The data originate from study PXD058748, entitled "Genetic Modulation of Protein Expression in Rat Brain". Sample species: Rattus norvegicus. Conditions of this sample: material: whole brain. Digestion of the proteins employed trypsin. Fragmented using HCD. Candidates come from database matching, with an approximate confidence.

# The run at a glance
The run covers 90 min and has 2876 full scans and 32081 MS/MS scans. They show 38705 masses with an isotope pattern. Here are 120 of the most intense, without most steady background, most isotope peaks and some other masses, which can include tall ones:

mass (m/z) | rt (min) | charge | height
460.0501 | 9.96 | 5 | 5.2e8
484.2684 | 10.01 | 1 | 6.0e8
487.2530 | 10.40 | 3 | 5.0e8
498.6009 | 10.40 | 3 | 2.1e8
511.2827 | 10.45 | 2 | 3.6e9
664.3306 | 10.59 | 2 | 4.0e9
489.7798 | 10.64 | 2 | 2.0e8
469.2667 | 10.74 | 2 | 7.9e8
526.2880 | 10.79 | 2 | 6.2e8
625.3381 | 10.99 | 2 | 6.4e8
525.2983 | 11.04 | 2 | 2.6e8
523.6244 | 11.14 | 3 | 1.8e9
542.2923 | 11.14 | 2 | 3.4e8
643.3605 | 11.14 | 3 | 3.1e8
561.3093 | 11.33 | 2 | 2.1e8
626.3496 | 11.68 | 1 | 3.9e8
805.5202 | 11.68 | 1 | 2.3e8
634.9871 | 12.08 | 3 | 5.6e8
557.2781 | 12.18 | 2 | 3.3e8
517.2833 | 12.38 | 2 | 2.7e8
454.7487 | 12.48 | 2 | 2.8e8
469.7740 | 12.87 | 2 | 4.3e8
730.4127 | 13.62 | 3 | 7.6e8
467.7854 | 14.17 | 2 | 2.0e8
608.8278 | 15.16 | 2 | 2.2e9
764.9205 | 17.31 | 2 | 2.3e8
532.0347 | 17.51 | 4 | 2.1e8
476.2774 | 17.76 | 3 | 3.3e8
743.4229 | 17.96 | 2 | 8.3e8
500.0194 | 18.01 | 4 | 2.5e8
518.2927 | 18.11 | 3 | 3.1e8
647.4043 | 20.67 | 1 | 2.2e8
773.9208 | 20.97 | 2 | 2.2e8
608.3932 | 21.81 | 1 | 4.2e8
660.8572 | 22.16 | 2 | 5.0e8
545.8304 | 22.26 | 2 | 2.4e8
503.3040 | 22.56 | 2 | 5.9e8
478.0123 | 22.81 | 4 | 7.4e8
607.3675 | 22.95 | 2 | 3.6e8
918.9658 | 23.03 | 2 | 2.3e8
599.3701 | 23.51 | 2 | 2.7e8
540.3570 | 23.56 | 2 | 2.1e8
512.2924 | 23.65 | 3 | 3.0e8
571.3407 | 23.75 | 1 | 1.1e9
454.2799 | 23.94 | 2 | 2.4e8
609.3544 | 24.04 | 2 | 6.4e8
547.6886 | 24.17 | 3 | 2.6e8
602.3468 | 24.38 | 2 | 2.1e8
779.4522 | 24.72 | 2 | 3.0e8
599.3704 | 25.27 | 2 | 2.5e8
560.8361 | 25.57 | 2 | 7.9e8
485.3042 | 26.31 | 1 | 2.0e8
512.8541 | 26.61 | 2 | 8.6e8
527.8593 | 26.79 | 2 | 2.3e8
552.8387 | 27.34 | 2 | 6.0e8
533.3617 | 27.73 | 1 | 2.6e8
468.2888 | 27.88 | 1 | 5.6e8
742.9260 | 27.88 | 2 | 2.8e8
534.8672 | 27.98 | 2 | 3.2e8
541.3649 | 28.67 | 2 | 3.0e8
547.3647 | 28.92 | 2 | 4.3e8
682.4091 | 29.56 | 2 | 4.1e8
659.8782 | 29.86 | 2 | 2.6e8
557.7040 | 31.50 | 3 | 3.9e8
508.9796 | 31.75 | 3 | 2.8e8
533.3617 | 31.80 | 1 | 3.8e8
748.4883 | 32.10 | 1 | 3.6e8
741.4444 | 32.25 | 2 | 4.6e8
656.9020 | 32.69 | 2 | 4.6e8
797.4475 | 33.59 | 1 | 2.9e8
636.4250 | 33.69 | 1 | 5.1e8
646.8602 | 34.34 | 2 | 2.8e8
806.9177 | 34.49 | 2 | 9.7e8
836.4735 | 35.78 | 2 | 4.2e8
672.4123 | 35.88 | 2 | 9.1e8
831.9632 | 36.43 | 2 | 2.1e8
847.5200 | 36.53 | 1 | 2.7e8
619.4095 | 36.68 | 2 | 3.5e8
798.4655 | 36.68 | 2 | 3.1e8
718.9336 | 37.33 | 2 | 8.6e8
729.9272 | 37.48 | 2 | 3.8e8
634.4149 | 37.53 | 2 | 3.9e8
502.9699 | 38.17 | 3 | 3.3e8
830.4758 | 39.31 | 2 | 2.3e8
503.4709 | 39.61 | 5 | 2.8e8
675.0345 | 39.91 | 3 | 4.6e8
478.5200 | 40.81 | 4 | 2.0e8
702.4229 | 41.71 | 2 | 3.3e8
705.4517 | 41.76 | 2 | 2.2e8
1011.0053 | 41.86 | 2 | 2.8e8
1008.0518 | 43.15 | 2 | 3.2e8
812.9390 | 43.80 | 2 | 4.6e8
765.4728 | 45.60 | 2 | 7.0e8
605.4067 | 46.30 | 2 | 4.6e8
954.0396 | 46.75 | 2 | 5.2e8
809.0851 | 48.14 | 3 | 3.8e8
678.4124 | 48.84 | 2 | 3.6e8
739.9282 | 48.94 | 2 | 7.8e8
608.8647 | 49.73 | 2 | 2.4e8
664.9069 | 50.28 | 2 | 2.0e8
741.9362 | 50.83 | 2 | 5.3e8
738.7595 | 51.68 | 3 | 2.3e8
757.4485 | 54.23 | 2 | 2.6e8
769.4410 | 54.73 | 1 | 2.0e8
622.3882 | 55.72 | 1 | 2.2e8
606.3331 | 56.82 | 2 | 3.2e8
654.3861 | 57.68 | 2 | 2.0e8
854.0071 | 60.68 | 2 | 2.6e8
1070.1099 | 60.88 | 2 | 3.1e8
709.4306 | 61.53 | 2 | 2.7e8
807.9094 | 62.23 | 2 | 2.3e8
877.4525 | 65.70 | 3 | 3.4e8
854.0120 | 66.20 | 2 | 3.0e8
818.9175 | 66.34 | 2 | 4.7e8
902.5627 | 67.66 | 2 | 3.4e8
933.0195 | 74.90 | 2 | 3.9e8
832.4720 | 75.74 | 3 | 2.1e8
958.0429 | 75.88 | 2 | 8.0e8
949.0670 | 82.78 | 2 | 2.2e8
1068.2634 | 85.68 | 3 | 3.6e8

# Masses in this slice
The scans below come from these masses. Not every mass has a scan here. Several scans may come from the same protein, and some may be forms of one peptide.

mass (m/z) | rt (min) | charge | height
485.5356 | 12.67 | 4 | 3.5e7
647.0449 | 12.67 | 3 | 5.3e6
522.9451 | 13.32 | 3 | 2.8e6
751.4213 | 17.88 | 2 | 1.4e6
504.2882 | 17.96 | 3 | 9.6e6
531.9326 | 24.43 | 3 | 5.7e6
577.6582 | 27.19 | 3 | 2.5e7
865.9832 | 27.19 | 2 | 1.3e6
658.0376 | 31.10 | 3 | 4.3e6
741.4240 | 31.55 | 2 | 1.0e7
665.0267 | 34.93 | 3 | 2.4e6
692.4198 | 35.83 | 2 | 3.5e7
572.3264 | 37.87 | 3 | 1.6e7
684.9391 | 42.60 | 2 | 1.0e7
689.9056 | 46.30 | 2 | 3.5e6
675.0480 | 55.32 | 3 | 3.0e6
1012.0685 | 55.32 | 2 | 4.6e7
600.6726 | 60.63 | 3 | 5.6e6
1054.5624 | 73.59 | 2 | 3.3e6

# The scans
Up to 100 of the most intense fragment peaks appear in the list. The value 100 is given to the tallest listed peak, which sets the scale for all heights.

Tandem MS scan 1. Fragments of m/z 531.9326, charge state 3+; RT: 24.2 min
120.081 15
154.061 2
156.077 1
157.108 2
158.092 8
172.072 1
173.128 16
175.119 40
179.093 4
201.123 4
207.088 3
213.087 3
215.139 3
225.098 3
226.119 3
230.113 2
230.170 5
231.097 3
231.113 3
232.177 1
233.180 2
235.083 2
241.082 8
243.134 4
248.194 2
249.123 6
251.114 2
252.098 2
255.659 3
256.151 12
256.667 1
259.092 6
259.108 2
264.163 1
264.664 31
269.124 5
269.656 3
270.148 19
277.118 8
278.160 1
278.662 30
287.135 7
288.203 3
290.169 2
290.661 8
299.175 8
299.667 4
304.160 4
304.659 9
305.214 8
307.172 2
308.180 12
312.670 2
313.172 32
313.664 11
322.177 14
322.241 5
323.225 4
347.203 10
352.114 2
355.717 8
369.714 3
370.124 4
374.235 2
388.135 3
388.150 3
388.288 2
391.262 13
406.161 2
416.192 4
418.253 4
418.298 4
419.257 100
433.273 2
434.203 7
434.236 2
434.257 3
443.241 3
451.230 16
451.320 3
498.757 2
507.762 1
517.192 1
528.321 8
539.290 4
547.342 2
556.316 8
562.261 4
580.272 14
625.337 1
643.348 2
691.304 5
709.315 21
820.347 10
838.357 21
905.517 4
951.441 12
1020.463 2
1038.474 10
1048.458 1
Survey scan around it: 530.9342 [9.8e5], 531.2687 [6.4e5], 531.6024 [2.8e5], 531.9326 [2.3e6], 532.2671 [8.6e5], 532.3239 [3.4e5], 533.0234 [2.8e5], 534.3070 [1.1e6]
Peak annotations:
175.119 → y1
304.160 → y2
451.230 → y3
226.119 → y3^2
580.272 → y4
709.315 → y5
838.357 → y6
951.441 → y7
1038.474 → y8
419.257 → b1
556.316 → b2
278.662 → b2^2
643.348 → b3
322.177 → b3^2
443.241 → b5^2
507.762 → b6^2
157.108 → y1-18
158.092 → y1-17
287.135 → y2-17
434.203 → y3-17
562.261 → y4-18
691.304 → y5-18
820.347 → y6-18
1020.463 → y8-18
539.290 → b2-17
269.656 → b2-18^2
270.148 → b2-17^2
625.337 → b3-18
313.172 → b3-18^2
313.664 → b3-17^2
369.714 → b4-18^2
434.236 → b5-18^2
498.757 → b6-18^2
391.262 → a1
528.321 → a2
173.128 → internal-SL-28
201.123 → internal-SL
207.088 → internal-HS-18
215.139 → internal-LE-28
225.098 → internal-HS
231.097 → internal-EE-28
241.082 → internal-EE-18
243.134 → internal-LE
249.123 → internal-EF-28
259.092 → internal-EE
259.108 → internal-EF-18
277.118 → internal-EF
370.124 → internal-EEE-18
388.135 → internal-EEE
388.150 → internal-EEF-18
406.161 → internal-EEF
120.081 → F immonium
305.214 → whole tag
Rank 1: [+304.2071]-NHSLEEEFER 0.99
From: PEX5-related protein (Pex5l, Q925N3)

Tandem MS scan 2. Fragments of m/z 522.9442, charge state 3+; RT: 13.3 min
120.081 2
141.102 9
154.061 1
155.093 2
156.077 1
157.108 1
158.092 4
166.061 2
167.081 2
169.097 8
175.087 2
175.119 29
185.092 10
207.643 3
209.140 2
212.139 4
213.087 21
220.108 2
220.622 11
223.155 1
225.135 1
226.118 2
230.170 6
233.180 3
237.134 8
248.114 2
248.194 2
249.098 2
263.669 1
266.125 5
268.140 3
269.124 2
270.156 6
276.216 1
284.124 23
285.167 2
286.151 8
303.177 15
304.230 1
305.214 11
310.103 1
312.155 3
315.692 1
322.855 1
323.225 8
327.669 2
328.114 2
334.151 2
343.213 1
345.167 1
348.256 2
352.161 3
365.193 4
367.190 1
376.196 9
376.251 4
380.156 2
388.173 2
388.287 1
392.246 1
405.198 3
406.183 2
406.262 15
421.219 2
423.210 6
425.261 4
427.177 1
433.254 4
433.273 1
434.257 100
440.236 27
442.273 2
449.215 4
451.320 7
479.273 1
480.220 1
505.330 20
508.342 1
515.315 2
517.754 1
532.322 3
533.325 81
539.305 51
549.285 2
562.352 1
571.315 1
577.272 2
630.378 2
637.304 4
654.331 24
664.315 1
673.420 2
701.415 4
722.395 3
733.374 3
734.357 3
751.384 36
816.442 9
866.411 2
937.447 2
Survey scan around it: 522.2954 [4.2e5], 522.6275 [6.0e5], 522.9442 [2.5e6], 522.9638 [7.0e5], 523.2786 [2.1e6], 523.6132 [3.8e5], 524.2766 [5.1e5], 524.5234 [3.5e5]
Peak annotations:
175.119 → y1
303.177 → y2
440.236 → y3
220.622 → y3^2
539.305 → y4
270.156 → y4^2
654.331 → y5
327.669 → y5^2
751.384 → y6
376.196 → y6^2
866.411 → y7
937.447 → y8
517.754 → y9^2
434.257 → b1
533.325 → b2
630.378 → b3
701.415 → b4
816.442 → b5
157.108 → y1-18
158.092 → y1-17
285.167 → y2-18
286.151 → y2-17
423.210 → y3-17
637.304 → y5-17
733.374 → y6-18
734.357 → y6-17
367.190 → y6-18^2
515.315 → b2-18
406.262 → a1
505.330 → a2
673.420 → a4
141.102 → internal-PA-28
169.097 → internal-PA
185.092 → internal-DP-28
209.140 → internal-VH-28
213.087 → internal-DP
237.134 → internal-VH
266.125 → internal-HQ
284.124 → internal-PAD
312.155 → internal-PDV
328.114 → internal-DPD
352.161 → internal-DVH
365.193 → internal-VHQ
449.215 → internal-PDVH
480.220 → internal-DVHQ
577.272 → internal-PDVHQ
305.214 → whole tag
Rank 1: [+304.2071]-EVPADPDVHQR 0.99
From: KN motif and ankyrin repeat domain-containing protein 2 (Kank2, D3ZD05)

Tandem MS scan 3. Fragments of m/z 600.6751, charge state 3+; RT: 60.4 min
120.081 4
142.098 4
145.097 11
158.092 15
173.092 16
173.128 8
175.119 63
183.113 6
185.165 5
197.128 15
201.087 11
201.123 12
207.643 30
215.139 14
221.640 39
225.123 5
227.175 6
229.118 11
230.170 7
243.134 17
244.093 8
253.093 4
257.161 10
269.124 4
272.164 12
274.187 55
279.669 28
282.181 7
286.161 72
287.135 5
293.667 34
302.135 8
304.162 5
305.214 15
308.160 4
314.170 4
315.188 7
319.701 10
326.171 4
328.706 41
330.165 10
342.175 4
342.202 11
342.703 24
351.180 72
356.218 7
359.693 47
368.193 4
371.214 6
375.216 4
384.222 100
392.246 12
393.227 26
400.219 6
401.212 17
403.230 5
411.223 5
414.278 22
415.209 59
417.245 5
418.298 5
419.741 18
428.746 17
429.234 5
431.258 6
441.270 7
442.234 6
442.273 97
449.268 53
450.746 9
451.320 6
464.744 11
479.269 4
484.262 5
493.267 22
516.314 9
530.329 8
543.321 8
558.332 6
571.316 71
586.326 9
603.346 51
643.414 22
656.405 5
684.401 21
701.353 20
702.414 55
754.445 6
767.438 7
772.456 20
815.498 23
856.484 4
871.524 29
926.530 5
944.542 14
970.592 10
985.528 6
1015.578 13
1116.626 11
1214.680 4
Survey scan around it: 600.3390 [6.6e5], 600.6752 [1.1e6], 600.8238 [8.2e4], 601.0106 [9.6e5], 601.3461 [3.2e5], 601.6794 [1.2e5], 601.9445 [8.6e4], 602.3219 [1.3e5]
Peak annotations:
175.119 → y1
274.187 → y2
403.230 → y3
516.314 → y4
603.346 → y5
702.414 → y6
815.498 → y7
944.542 → y8
1015.578 → y9
1116.626 → y10
442.273 → b1
221.640 → b1^2
571.316 → b2
286.161 → b2^2
684.401 → b3
342.703 → b3^2
393.227 → b4^2
856.484 → b5
428.746 → b5^2
985.528 → b6
493.267 → b6^2
158.092 → y1-17
257.161 → y2-17
293.667 → y5-17^2
926.530 → y8-18
767.438 → b4-18
384.222 → b4-18^2
419.741 → b5-18^2
484.262 → b6-18^2
414.278 → a1
543.321 → a2
656.405 → a3
145.097 → internal-TA-28
173.092 → internal-TA
173.128 → internal-SL-28
183.113 → internal-SL-18
197.128 → internal-IT-18
201.087 → internal-AE
201.123 → internal-SL
215.139 → internal-IT
225.123 → internal-EI-18
229.118 → internal-EV
243.134 → internal-EI
302.135 → internal-TAE
314.170 → internal-AEI
330.165 → internal-SLE
342.202 → internal-EIV
429.234 → internal-EIVS
305.214 → whole tag
Rank 1: [+304.2071]-HEITAEIVSLEVR 0.99
From: Syntaxin binding protein 5L (Stxbp5l, D3ZU84)
Probably mixed in: [+304.2071]-SGHDQVVELLLER/3 at m/z 600.34, with y2 304.162, y3 417.245, b2 449.268, y4 530.329, b3 586.326, y5 643.414, b4 701.353, y6 772.456, y7 871.524, y8 970.592

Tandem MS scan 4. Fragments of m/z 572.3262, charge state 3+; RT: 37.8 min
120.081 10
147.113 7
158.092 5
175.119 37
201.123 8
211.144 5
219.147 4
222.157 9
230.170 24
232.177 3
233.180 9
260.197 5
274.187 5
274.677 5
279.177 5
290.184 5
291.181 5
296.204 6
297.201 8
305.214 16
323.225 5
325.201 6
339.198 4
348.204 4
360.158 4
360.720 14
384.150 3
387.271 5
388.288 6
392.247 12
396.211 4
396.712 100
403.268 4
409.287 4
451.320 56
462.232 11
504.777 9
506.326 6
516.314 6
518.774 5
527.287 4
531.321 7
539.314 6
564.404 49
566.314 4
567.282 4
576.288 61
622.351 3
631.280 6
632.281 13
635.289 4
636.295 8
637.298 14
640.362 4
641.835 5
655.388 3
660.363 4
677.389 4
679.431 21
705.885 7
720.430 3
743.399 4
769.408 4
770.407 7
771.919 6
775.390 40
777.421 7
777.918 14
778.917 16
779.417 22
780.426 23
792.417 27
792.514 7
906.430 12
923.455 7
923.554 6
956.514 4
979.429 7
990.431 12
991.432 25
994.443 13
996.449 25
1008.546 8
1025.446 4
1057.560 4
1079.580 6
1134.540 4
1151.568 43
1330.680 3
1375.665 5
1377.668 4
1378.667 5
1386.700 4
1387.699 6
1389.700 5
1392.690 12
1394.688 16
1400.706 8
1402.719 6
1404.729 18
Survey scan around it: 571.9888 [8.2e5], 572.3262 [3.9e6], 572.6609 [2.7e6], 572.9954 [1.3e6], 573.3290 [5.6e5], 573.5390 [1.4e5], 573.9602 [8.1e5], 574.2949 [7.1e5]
Peak annotations:
451.320 → y1
564.404 → y2
679.431 → y3
792.514 → y4
923.554 → y5
392.247 → b1
274.677 → b2^2
677.389 → b3
339.198 → b3^2
792.417 → b4
396.712 → b4^2
923.455 → b5
462.232 → b5^2
518.774 → b6^2
1151.568 → b7
576.288 → b7^2
531.321 → b2-17
660.363 → b3-17
775.390 → b4-17
906.430 → b5-17
1134.540 → b7-17
567.282 → b7-18^2
360.158 → internal-DMI
305.214 → whole tag
Rank 1: [+304.2071]-SREDMIDIK[+304.2071] 0.99
From: Ras-related protein Rab-6A (Rab6a, Q9WVB1)

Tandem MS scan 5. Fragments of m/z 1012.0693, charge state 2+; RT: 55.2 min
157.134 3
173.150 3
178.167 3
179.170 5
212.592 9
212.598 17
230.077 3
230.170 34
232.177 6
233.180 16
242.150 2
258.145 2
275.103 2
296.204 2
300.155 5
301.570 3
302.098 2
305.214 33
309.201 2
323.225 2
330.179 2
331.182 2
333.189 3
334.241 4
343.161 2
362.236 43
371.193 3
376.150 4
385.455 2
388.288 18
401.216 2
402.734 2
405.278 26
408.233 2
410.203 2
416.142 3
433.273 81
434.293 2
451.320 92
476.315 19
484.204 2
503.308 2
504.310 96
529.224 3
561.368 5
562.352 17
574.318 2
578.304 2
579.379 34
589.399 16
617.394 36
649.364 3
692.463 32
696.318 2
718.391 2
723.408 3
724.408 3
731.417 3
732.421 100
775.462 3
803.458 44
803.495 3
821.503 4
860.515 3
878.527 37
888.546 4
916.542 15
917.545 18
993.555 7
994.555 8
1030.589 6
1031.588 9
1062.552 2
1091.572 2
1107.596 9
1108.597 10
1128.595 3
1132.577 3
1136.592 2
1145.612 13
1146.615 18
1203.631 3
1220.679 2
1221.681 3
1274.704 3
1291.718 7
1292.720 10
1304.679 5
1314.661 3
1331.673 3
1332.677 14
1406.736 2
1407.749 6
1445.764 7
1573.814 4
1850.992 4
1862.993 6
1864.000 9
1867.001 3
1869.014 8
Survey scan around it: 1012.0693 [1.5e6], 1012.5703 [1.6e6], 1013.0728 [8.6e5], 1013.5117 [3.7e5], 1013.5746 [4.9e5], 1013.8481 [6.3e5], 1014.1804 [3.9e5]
Peak annotations:
451.320 → y1
579.379 → y2
692.463 → y3
821.503 → y4
878.527 → y5
993.555 → y6
1107.596 → y7
1220.679 → y8
1291.718 → y9
1406.736 → y10
362.236 → b1
433.273 → b2
504.310 → b3
617.394 → b4
732.421 → b5
803.458 → b6
916.542 → b7
1030.589 → b8
1145.612 → b9
1331.673 → b11
434.293 → y1-17
561.368 → y2-18
562.352 → y2-17
803.495 → y4-18
860.515 → y5-18
1128.595 → b9-17
1314.661 → b11-17
334.241 → a1
405.278 → a2
476.315 → a3
589.399 → a4
775.462 → a6
888.546 → a7
230.077 → internal-ND
242.150 → internal-LQ
300.155 → internal-AID
302.098 → internal-DGE
343.161 → internal-LND
371.193 → internal-ELQ
416.142 → internal-NDGE
305.214 → whole tag
994.555 → y6 13C
1108.597 → y7 13C
1146.615 → b9 13C
1221.681 → y8 13C
1292.720 → y9 13C
Rank 1: [+304.2071]-GAAIDALNDGELQK[+304.2071] 0.99
From: Hsc70-interacting protein (St13, P50503)

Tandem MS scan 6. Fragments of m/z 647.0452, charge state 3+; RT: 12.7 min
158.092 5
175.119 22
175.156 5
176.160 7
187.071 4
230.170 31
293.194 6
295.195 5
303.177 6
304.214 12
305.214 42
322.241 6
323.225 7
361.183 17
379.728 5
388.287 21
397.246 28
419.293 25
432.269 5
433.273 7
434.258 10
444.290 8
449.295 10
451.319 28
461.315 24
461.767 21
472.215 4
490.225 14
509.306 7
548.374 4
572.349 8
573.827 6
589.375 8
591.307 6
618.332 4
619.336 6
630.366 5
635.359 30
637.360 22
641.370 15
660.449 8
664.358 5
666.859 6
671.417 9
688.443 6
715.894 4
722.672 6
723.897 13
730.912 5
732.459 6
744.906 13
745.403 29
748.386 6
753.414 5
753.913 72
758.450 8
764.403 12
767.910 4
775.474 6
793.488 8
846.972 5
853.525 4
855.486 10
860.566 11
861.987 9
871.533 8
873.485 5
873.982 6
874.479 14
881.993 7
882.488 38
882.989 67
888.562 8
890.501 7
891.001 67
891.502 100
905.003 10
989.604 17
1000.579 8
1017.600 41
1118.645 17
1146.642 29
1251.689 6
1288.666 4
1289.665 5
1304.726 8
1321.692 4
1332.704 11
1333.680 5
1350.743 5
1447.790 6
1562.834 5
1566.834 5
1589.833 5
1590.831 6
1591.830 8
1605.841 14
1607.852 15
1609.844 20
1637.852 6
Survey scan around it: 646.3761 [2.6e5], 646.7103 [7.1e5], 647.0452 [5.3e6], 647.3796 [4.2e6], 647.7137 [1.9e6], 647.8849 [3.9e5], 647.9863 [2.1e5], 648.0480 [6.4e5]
Peak annotations:
451.319 → y1
304.214 → y2^2
793.488 → y4
397.246 → y4^2
461.767 → y5^2
1251.689 → y8
1350.743 → y9
461.315 → b1
589.375 → b2
295.195 → b2^2
688.443 → b3
775.474 → b4
888.562 → b5
1017.600 → b6
509.306 → b6^2
1146.642 → b7
573.827 → b7^2
1332.704 → b9
666.859 → b9^2
744.906 → b10^2
730.912 → y10-18^2
572.349 → b2-17
671.417 → b3-17
758.450 → b4-17
379.728 → b4-17^2
871.533 → b5-17
1000.579 → b6-17
660.449 → a3
860.566 → a5
989.604 → a6
1118.645 → a7
641.370 → parent-17^3
472.215 → internal-EGER
305.214 → whole tag
Rank 1: [+304.2071]-RQVSIEEGERK[+304.2071] 0.99
From: Ras-related protein Rab-6A (Rab6a, Q9WVB1)

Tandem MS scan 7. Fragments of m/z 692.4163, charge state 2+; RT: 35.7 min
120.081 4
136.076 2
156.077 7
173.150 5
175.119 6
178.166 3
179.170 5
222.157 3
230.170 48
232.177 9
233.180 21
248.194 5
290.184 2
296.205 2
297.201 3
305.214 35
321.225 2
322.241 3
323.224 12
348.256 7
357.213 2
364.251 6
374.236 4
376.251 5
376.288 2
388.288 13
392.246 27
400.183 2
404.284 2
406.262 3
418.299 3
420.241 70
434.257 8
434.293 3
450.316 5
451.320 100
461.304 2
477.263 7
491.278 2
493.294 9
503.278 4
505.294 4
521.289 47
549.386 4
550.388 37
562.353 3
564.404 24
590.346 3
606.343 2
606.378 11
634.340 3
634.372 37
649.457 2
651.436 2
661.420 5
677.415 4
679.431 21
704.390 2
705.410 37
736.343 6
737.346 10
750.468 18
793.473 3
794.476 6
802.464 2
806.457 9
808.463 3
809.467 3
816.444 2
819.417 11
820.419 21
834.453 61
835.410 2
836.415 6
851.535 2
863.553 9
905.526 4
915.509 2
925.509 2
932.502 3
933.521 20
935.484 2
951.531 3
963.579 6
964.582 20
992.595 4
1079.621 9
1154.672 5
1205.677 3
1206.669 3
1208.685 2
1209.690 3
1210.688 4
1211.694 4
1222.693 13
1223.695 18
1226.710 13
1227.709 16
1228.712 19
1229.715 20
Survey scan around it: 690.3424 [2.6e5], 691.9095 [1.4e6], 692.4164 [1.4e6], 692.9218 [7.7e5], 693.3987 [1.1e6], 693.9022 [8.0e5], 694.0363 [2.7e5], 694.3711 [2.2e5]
Peak annotations:
451.320 → y1
550.388 → y2
679.431 → y3
750.468 → y4
863.553 → y5
992.595 → y6
392.246 → b1
521.289 → b2
634.372 → b3
705.410 → b4
834.453 → b5
933.521 → b6
434.293 → y1-17
661.420 → y3-18
503.278 → b2-18
816.444 → b5-18
915.509 → b6-18
364.251 → a1
493.294 → a2
606.378 → a3
677.415 → a4
806.457 → a5
905.526 → a6
305.214 → whole tag
Rank 1: [+304.2071]-SELAEVK[+304.2071] 0.90
From: EMILIN-2 (Emilin2, F1LXD8)

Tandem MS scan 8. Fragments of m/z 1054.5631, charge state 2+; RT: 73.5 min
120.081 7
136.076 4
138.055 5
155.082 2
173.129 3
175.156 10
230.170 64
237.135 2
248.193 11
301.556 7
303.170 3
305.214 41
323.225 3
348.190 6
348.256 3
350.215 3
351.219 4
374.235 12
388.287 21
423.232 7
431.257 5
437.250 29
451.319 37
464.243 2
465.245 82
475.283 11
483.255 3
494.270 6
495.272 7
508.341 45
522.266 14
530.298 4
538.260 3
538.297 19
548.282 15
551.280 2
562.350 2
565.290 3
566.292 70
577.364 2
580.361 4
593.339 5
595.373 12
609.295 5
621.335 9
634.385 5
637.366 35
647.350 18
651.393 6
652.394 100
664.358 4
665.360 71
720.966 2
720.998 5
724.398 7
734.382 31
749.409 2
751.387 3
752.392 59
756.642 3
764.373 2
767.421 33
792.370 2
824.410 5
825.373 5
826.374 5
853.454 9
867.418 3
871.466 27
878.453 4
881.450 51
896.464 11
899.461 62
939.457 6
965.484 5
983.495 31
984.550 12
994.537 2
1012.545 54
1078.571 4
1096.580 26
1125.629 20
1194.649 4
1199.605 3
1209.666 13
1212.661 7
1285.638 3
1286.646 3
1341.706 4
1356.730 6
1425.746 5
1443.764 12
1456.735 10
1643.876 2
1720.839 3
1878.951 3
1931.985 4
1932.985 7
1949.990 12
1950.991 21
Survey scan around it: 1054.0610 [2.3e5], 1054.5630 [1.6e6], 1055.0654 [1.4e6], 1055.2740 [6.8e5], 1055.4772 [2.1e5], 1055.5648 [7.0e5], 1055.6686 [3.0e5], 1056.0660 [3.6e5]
Peak annotations:
451.319 → y1
508.341 → y2
595.373 → y3
652.394 → y4
767.421 → y5
896.464 → y6
983.495 → y7
1096.580 → y8
1209.666 → y9
1356.730 → y10
1443.764 → y11
1643.876 → y13
465.245 → b1
566.292 → b2
665.360 → b3
752.392 → b4
899.461 → b5
1012.545 → b6
1125.629 → b7
1212.661 → b8
1341.706 → b9
1456.735 → b10
577.364 → y3-18
634.385 → y4-18
749.409 → y5-18
878.453 → y6-18
965.484 → y7-18
1078.571 → y8-18
1425.746 → y11-18
548.282 → b2-18
647.350 → b3-18
734.382 → b4-18
881.450 → b5-18
994.537 → b6-18
1194.649 → b8-18
437.250 → a1
538.297 → a2
637.366 → a3
724.398 → a4
871.466 → a5
984.550 → a6
348.190 → internal-SFL
120.081 → F immonium
305.214 → whole tag
Rank 1: [+304.2071]-C[+57.0215]TVSFLLSEDGSGK[+304.2071] 0.99
From: Hexokinase-1 (Hk1, P05708)

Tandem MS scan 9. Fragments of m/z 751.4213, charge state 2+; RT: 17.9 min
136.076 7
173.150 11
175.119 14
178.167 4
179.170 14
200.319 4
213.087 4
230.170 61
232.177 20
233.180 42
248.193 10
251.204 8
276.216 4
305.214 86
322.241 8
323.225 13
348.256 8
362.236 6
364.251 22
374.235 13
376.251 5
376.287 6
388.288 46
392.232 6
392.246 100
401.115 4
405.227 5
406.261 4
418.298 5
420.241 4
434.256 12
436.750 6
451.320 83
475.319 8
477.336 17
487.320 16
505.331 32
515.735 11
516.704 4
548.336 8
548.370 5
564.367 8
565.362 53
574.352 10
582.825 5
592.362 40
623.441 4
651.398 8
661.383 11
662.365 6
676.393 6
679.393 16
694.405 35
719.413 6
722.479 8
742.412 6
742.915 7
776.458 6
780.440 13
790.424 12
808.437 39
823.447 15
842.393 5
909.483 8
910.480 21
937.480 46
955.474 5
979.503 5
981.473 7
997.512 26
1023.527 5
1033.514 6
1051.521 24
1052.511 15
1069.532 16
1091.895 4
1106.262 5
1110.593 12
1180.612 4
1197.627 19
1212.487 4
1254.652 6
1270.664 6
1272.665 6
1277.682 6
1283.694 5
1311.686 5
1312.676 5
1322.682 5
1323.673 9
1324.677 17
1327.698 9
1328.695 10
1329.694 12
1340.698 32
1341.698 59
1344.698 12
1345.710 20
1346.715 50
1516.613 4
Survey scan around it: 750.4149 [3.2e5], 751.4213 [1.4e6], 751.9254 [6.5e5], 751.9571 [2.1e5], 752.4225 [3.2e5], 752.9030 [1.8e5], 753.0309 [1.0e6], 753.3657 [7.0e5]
Peak annotations:
451.320 → y1
565.362 → y2
694.405 → y3
823.447 → y4
910.480 → y5
997.512 → y6
1110.593 → y7
392.246 → b1
505.331 → b2
592.362 → b3
679.393 → b4
808.437 → b5
937.480 → b6
1051.521 → b7
548.336 → y2-17
676.393 → y3-18
979.503 → y6-18
487.320 → b2-18
574.352 → b3-18
661.383 → b4-18
790.424 → b5-18
1033.514 → b7-18
364.251 → a1
477.336 → a2
564.367 → a3
651.398 → a4
780.440 → a5
909.483 → a6
1023.527 → a7
742.412 → parent-18^2
305.214 → whole tag
742.915 → parent-18^2 13C
Rank 1: [+304.2071]-SLSSEENK[+304.2071] 0.99
From: Steroid receptor RNA activator 1 (Sra1, Q6QGW5)

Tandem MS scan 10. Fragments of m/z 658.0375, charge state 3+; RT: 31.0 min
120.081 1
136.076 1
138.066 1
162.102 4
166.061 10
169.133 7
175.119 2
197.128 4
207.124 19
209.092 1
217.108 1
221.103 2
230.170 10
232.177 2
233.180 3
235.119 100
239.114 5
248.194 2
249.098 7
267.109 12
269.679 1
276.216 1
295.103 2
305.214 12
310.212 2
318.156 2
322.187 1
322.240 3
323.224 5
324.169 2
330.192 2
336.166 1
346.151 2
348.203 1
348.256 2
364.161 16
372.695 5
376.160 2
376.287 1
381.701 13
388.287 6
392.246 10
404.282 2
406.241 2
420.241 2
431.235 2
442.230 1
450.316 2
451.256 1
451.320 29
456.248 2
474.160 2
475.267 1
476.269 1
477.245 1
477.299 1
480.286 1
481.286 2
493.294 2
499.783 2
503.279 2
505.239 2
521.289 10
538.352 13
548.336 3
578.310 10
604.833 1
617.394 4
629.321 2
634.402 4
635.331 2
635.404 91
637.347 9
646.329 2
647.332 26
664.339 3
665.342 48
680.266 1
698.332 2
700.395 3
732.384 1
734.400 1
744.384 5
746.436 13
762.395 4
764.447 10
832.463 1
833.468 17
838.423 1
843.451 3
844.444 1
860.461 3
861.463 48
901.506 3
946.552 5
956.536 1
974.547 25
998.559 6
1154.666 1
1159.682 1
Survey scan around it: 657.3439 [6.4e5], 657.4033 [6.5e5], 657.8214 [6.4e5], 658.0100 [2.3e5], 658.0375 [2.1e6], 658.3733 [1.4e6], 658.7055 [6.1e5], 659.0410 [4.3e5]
Peak annotations:
451.320 → y1
538.352 → y2
269.679 → y2^2
635.404 → y3
764.447 → y4
901.506 → y5
451.256 → y5^2
998.559 → y6
499.783 → y6^2
392.246 → b1
521.289 → b2
578.310 → b3
665.342 → b4
762.395 → b5
861.463 → b6
974.547 → b7
604.833 → b9^2
617.394 → y3-18
746.436 → y4-18
503.279 → b2-18
647.332 → b4-18
744.384 → b5-18
843.451 → b6-18
956.536 → b7-18
493.294 → a2
637.347 → a4
734.400 → a5
833.468 → a6
946.552 → a7
169.133 → internal-PV-28
197.128 → internal-PV
207.124 → internal-PH-28
235.119 → internal-PH
239.114 → internal-HE-28
249.098 → internal-HE-18
267.109 → internal-HE
310.212 → internal-PVL
346.151 → internal-PHE-18
348.203 → internal-LPH
364.161 → internal-PHE
477.245 → internal-LPHE
305.214 → whole tag
Rank 1: [+304.2071]-SEGSPVLPHEPSK[+304.2071] 0.99
From: non-specific serine/threonine protein kinase (Tnik, A0A0G2K490)

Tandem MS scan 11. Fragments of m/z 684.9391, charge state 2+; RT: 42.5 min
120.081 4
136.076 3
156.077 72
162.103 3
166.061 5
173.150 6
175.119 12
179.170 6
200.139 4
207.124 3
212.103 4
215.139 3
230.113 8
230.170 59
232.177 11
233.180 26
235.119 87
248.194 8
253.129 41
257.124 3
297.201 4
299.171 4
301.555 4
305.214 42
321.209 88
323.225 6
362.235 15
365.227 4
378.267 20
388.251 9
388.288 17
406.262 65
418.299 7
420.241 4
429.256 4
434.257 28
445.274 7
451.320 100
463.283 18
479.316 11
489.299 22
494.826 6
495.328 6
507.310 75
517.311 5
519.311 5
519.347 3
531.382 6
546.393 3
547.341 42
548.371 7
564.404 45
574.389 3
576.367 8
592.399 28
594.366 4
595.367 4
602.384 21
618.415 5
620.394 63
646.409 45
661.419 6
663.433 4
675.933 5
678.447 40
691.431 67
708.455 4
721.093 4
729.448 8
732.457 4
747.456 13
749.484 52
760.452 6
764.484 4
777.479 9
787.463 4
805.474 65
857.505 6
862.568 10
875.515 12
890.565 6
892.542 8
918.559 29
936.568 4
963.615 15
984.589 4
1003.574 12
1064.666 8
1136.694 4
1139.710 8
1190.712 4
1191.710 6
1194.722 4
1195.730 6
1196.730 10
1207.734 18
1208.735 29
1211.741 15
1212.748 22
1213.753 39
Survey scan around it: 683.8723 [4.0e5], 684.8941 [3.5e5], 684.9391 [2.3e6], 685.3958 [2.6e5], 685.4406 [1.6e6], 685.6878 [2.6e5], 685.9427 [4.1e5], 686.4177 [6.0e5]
Peak annotations:
451.320 → y1
564.404 → y2
678.447 → y3
749.484 → y4
862.568 → y5
963.615 → y6
406.262 → b1
507.310 → b2
620.394 → b3
691.431 → b4
805.474 → b5
918.559 → b6
546.393 → y2-18
661.419 → y3-17
732.457 → y4-17
489.299 → b2-18
602.384 → b3-18
787.463 → b5-18
378.267 → a1
479.316 → a2
592.399 → a3
663.433 → a4
777.479 → a5
890.565 → a6
675.933 → parent-18^2
215.139 → internal-TI
299.171 → internal-IAN
305.214 → whole tag
Rank 1: [+304.2071]-TTIANLK[+304.2071] 0.99
From: Transmembrane protein 63B (Tmem63b, A0ABK0LLA6)

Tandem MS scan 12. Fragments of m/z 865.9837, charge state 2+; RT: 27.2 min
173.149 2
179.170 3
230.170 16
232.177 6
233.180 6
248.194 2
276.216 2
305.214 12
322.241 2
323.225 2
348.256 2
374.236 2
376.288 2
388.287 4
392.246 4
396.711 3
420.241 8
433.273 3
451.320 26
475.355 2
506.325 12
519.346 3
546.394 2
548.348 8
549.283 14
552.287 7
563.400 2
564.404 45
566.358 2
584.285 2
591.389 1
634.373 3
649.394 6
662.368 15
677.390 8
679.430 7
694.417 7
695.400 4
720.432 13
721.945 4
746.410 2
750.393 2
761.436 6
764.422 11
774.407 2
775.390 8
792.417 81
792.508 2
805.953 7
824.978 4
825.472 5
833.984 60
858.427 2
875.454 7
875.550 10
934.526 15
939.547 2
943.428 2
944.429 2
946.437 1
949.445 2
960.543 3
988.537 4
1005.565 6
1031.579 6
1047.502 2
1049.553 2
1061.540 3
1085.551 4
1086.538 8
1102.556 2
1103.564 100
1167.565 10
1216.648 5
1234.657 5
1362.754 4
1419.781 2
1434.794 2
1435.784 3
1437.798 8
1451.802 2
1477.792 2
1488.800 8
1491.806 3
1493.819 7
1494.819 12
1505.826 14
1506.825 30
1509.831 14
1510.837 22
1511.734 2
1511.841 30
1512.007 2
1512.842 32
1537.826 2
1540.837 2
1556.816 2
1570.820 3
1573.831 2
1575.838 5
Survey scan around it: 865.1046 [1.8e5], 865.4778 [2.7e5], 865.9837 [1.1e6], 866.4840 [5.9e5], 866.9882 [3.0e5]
Against scan 4, this peptide measures about 16.00 Da heavier. Recurring here: that scan's b1, b3, b4, b4^2, y1, y2, y3 and y4. Moved by the same mass, divided by the ion's charge: that scan's b7 to 1167.565, b7^2 to 584.285, y5 to 939.547.
Peak annotations:
451.320 → y1
564.404 → y2
679.430 → y3
792.508 → y4
939.547 → y5
392.246 → b1
548.348 → b2
677.390 → b3
792.417 → b4
396.711 → b4^2
1167.565 → b7
584.285 → b7^2
546.394 → y2-18
875.550 → y5-64
774.407 → b4-18
775.390 → b4-17
875.454 → b5-64
988.537 → b6-64
1103.564 → b7-64
1216.648 → b8-64
649.394 → a3
764.422 → a4
833.984 → parent-64^2
305.214 → whole tag
Rank 1: [+304.2071]-SREDM[+15.9949]IDIK[+304.2071] 0.99
From: Ras-related protein Rab-6A (Rab6a, Q9WVB1)

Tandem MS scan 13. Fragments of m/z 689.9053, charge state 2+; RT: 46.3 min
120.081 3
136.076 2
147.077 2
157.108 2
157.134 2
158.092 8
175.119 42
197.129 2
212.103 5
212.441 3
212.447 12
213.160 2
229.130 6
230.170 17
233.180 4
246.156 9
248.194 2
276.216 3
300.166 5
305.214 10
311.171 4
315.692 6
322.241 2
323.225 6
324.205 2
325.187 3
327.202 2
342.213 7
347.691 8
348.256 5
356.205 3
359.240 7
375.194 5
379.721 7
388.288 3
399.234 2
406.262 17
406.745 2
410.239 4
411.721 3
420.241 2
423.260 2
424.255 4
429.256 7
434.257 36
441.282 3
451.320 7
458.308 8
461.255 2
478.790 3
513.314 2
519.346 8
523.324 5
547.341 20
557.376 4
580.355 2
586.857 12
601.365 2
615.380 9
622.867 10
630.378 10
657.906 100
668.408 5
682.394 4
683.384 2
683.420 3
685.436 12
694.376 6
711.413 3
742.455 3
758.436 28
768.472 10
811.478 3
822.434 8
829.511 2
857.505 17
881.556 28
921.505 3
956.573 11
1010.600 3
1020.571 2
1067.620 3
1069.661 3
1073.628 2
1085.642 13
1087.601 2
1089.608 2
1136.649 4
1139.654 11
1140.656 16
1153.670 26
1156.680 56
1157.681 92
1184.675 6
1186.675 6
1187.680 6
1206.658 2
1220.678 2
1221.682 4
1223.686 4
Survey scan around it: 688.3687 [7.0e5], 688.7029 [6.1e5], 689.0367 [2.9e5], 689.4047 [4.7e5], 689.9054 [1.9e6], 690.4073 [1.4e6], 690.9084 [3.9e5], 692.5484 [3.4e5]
Peak annotations:
175.119 → y1
246.156 → y2
359.240 → y3
458.308 → y4
557.376 → y5
685.436 → y6
434.257 → b1
547.341 → b2
694.376 → b3
822.434 → b4
921.505 → b5
1020.571 → b6
157.108 → y1-18
158.092 → y1-17
229.130 → y2-17
342.213 → y3-17
441.282 → y4-17
668.408 → y6-17
768.472 → y7-64
881.556 → y8-64
630.378 → b3-64
758.436 → b4-64
857.505 → b5-64
956.573 → b6-64
1069.661 → b7-64
1186.675 → b8-18
406.262 → a1
519.346 → a2
657.906 → parent-64^2
327.202 → internal-QVV
305.214 → whole tag
1187.680 → b8-18 13C
Rank 1: [+304.2071]-ELM[+15.9949]QVVLAR 0.99
From: Adaptor related protein complex 1 subunit sigma 1 (Ap1s1, A0ABK0LEE5)

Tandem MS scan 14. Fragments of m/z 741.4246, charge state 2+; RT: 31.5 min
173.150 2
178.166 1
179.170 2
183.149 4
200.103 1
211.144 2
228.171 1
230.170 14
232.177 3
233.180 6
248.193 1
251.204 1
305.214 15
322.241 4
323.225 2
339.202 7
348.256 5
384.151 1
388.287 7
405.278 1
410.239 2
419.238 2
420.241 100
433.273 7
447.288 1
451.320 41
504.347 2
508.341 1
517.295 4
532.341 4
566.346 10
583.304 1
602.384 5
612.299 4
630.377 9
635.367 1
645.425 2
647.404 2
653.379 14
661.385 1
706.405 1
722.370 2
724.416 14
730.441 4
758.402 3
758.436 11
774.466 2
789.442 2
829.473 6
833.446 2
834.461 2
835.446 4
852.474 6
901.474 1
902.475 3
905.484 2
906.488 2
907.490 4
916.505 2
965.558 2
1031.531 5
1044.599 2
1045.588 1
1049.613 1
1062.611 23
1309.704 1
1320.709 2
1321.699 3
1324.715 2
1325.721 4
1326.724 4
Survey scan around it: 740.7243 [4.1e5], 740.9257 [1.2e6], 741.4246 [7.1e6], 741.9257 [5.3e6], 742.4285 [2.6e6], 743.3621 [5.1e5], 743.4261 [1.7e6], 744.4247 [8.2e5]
Peak annotations:
451.320 → y1
566.346 → y2
653.379 → y3
724.416 → y4
852.474 → y5
965.558 → y6
1062.611 → y7
420.241 → b1
517.295 → b2
630.377 → b3
758.436 → b4
829.473 → b5
916.505 → b6
1031.531 → b7
635.367 → y3-18
706.405 → y4-18
834.461 → y5-18
835.446 → y5-17
1044.599 → y7-18
1045.588 → y7-17
602.384 → a3
730.441 → a4
183.149 → internal-PL-28
200.103 → internal-QA
211.144 → internal-PL
339.202 → internal-PLQ
410.239 → internal-PLQA
612.299 → internal-PLQASD
305.214 → whole tag
Rank 1: [+304.2071]-DPLQASDK[+304.2071] 0.99
From: Adhesion G protein-coupled receptor L3 (Adgrl3, Q9Z173)

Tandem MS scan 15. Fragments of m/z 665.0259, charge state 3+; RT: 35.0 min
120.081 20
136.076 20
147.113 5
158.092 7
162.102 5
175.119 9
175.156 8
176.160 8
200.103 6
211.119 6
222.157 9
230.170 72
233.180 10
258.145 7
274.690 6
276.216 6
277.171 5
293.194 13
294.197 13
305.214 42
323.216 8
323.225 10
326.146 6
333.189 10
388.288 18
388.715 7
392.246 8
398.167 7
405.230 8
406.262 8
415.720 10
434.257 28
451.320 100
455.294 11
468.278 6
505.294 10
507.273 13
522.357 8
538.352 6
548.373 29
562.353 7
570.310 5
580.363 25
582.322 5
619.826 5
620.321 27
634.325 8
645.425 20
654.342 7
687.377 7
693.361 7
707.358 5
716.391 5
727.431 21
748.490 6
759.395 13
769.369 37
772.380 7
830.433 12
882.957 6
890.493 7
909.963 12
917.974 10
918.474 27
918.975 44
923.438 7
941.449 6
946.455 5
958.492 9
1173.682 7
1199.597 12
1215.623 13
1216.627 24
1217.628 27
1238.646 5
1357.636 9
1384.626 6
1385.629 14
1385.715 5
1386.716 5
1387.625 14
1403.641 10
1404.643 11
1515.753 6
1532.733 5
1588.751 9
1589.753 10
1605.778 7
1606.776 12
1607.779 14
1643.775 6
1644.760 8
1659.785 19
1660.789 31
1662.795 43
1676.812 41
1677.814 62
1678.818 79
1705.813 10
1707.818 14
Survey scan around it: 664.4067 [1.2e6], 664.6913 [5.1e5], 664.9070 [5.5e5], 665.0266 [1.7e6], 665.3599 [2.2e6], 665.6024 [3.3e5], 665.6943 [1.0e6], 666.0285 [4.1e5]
Peak annotations:
451.320 → y1
580.363 → y2
727.431 → y3
890.493 → y4
687.377 → y8^2
434.257 → b1
505.294 → b2
620.321 → b3
388.715 → b4^2
707.358 → b9^2
562.353 → y2-18
759.395 → b4-17
830.433 → b5-17
415.720 → b5-17^2
958.492 → b6-17
406.262 → a1
120.081 → F immonium
136.076 → Y immonium
305.214 → whole tag
Rank 1: [+304.2071]-EADRAQQYFEK[+304.2071] 0.99
From: Formin-binding protein 1 (Fnbp1, Q8R511)

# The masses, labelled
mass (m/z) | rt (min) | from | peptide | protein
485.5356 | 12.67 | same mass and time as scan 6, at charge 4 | [+304.2071]-RQVSIEEGERK[+304.2071] | Rab6a
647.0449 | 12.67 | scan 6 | [+304.2071]-RQVSIEEGERK[+304.2071] | Rab6a
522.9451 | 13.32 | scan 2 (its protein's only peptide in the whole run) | [+304.2071]-EVPADPDVHQR | Kank2 (rests on one peptide)
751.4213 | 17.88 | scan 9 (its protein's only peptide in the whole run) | [+304.2071]-SLSSEENK[+304.2071] | Sra1 (rests on one peptide)
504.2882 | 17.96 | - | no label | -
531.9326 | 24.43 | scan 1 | [+304.2071]-NHSLEEEFER | Pex5l
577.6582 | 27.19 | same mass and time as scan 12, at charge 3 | [+304.2071]-SREDM[+15.9949]IDIK[+304.2071] | Rab6a
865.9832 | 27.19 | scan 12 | [+304.2071]-SREDM[+15.9949]IDIK[+304.2071] | Rab6a
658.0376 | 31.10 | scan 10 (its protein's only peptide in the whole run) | [+304.2071]-SEGSPVLPHEPSK[+304.2071] | Tnik (rests on one peptide)
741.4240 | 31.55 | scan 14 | [+304.2071]-DPLQASDK[+304.2071] | Adgrl3
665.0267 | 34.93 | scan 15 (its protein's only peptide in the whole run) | [+304.2071]-EADRAQQYFEK[+304.2071] | Fnbp1 (rests on one peptide)
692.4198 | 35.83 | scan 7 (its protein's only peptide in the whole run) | [+304.2071]-SELAEVK[+304.2071] | Emilin2 (rests on one peptide)
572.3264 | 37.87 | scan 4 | [+304.2071]-SREDMIDIK[+304.2071] | Rab6a
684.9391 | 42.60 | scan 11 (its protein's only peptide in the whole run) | [+304.2071]-TTIANLK[+304.2071] | Tmem63b (rests on one peptide)
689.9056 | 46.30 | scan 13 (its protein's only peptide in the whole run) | [+304.2071]-ELM[+15.9949]QVVLAR | Ap1s1 (rests on one peptide)
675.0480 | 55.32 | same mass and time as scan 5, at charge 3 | [+304.2071]-GAAIDALNDGELQK[+304.2071] | St13
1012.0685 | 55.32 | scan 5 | [+304.2071]-GAAIDALNDGELQK[+304.2071] | St13
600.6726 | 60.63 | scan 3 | [+304.2071]-HEITAEIVSLEVR | Stxbp5l
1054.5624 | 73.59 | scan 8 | [+304.2071]-C[+57.0215]TVSFLLSEDGSGK[+304.2071] | Hk1

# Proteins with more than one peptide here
- Scans 4, 6 and 12: 2 peptides of Ras-related protein Rab-6A (Rab6a, Q9WVB1). These scans cover residues 134-144 and 184-192 of its 208 residues.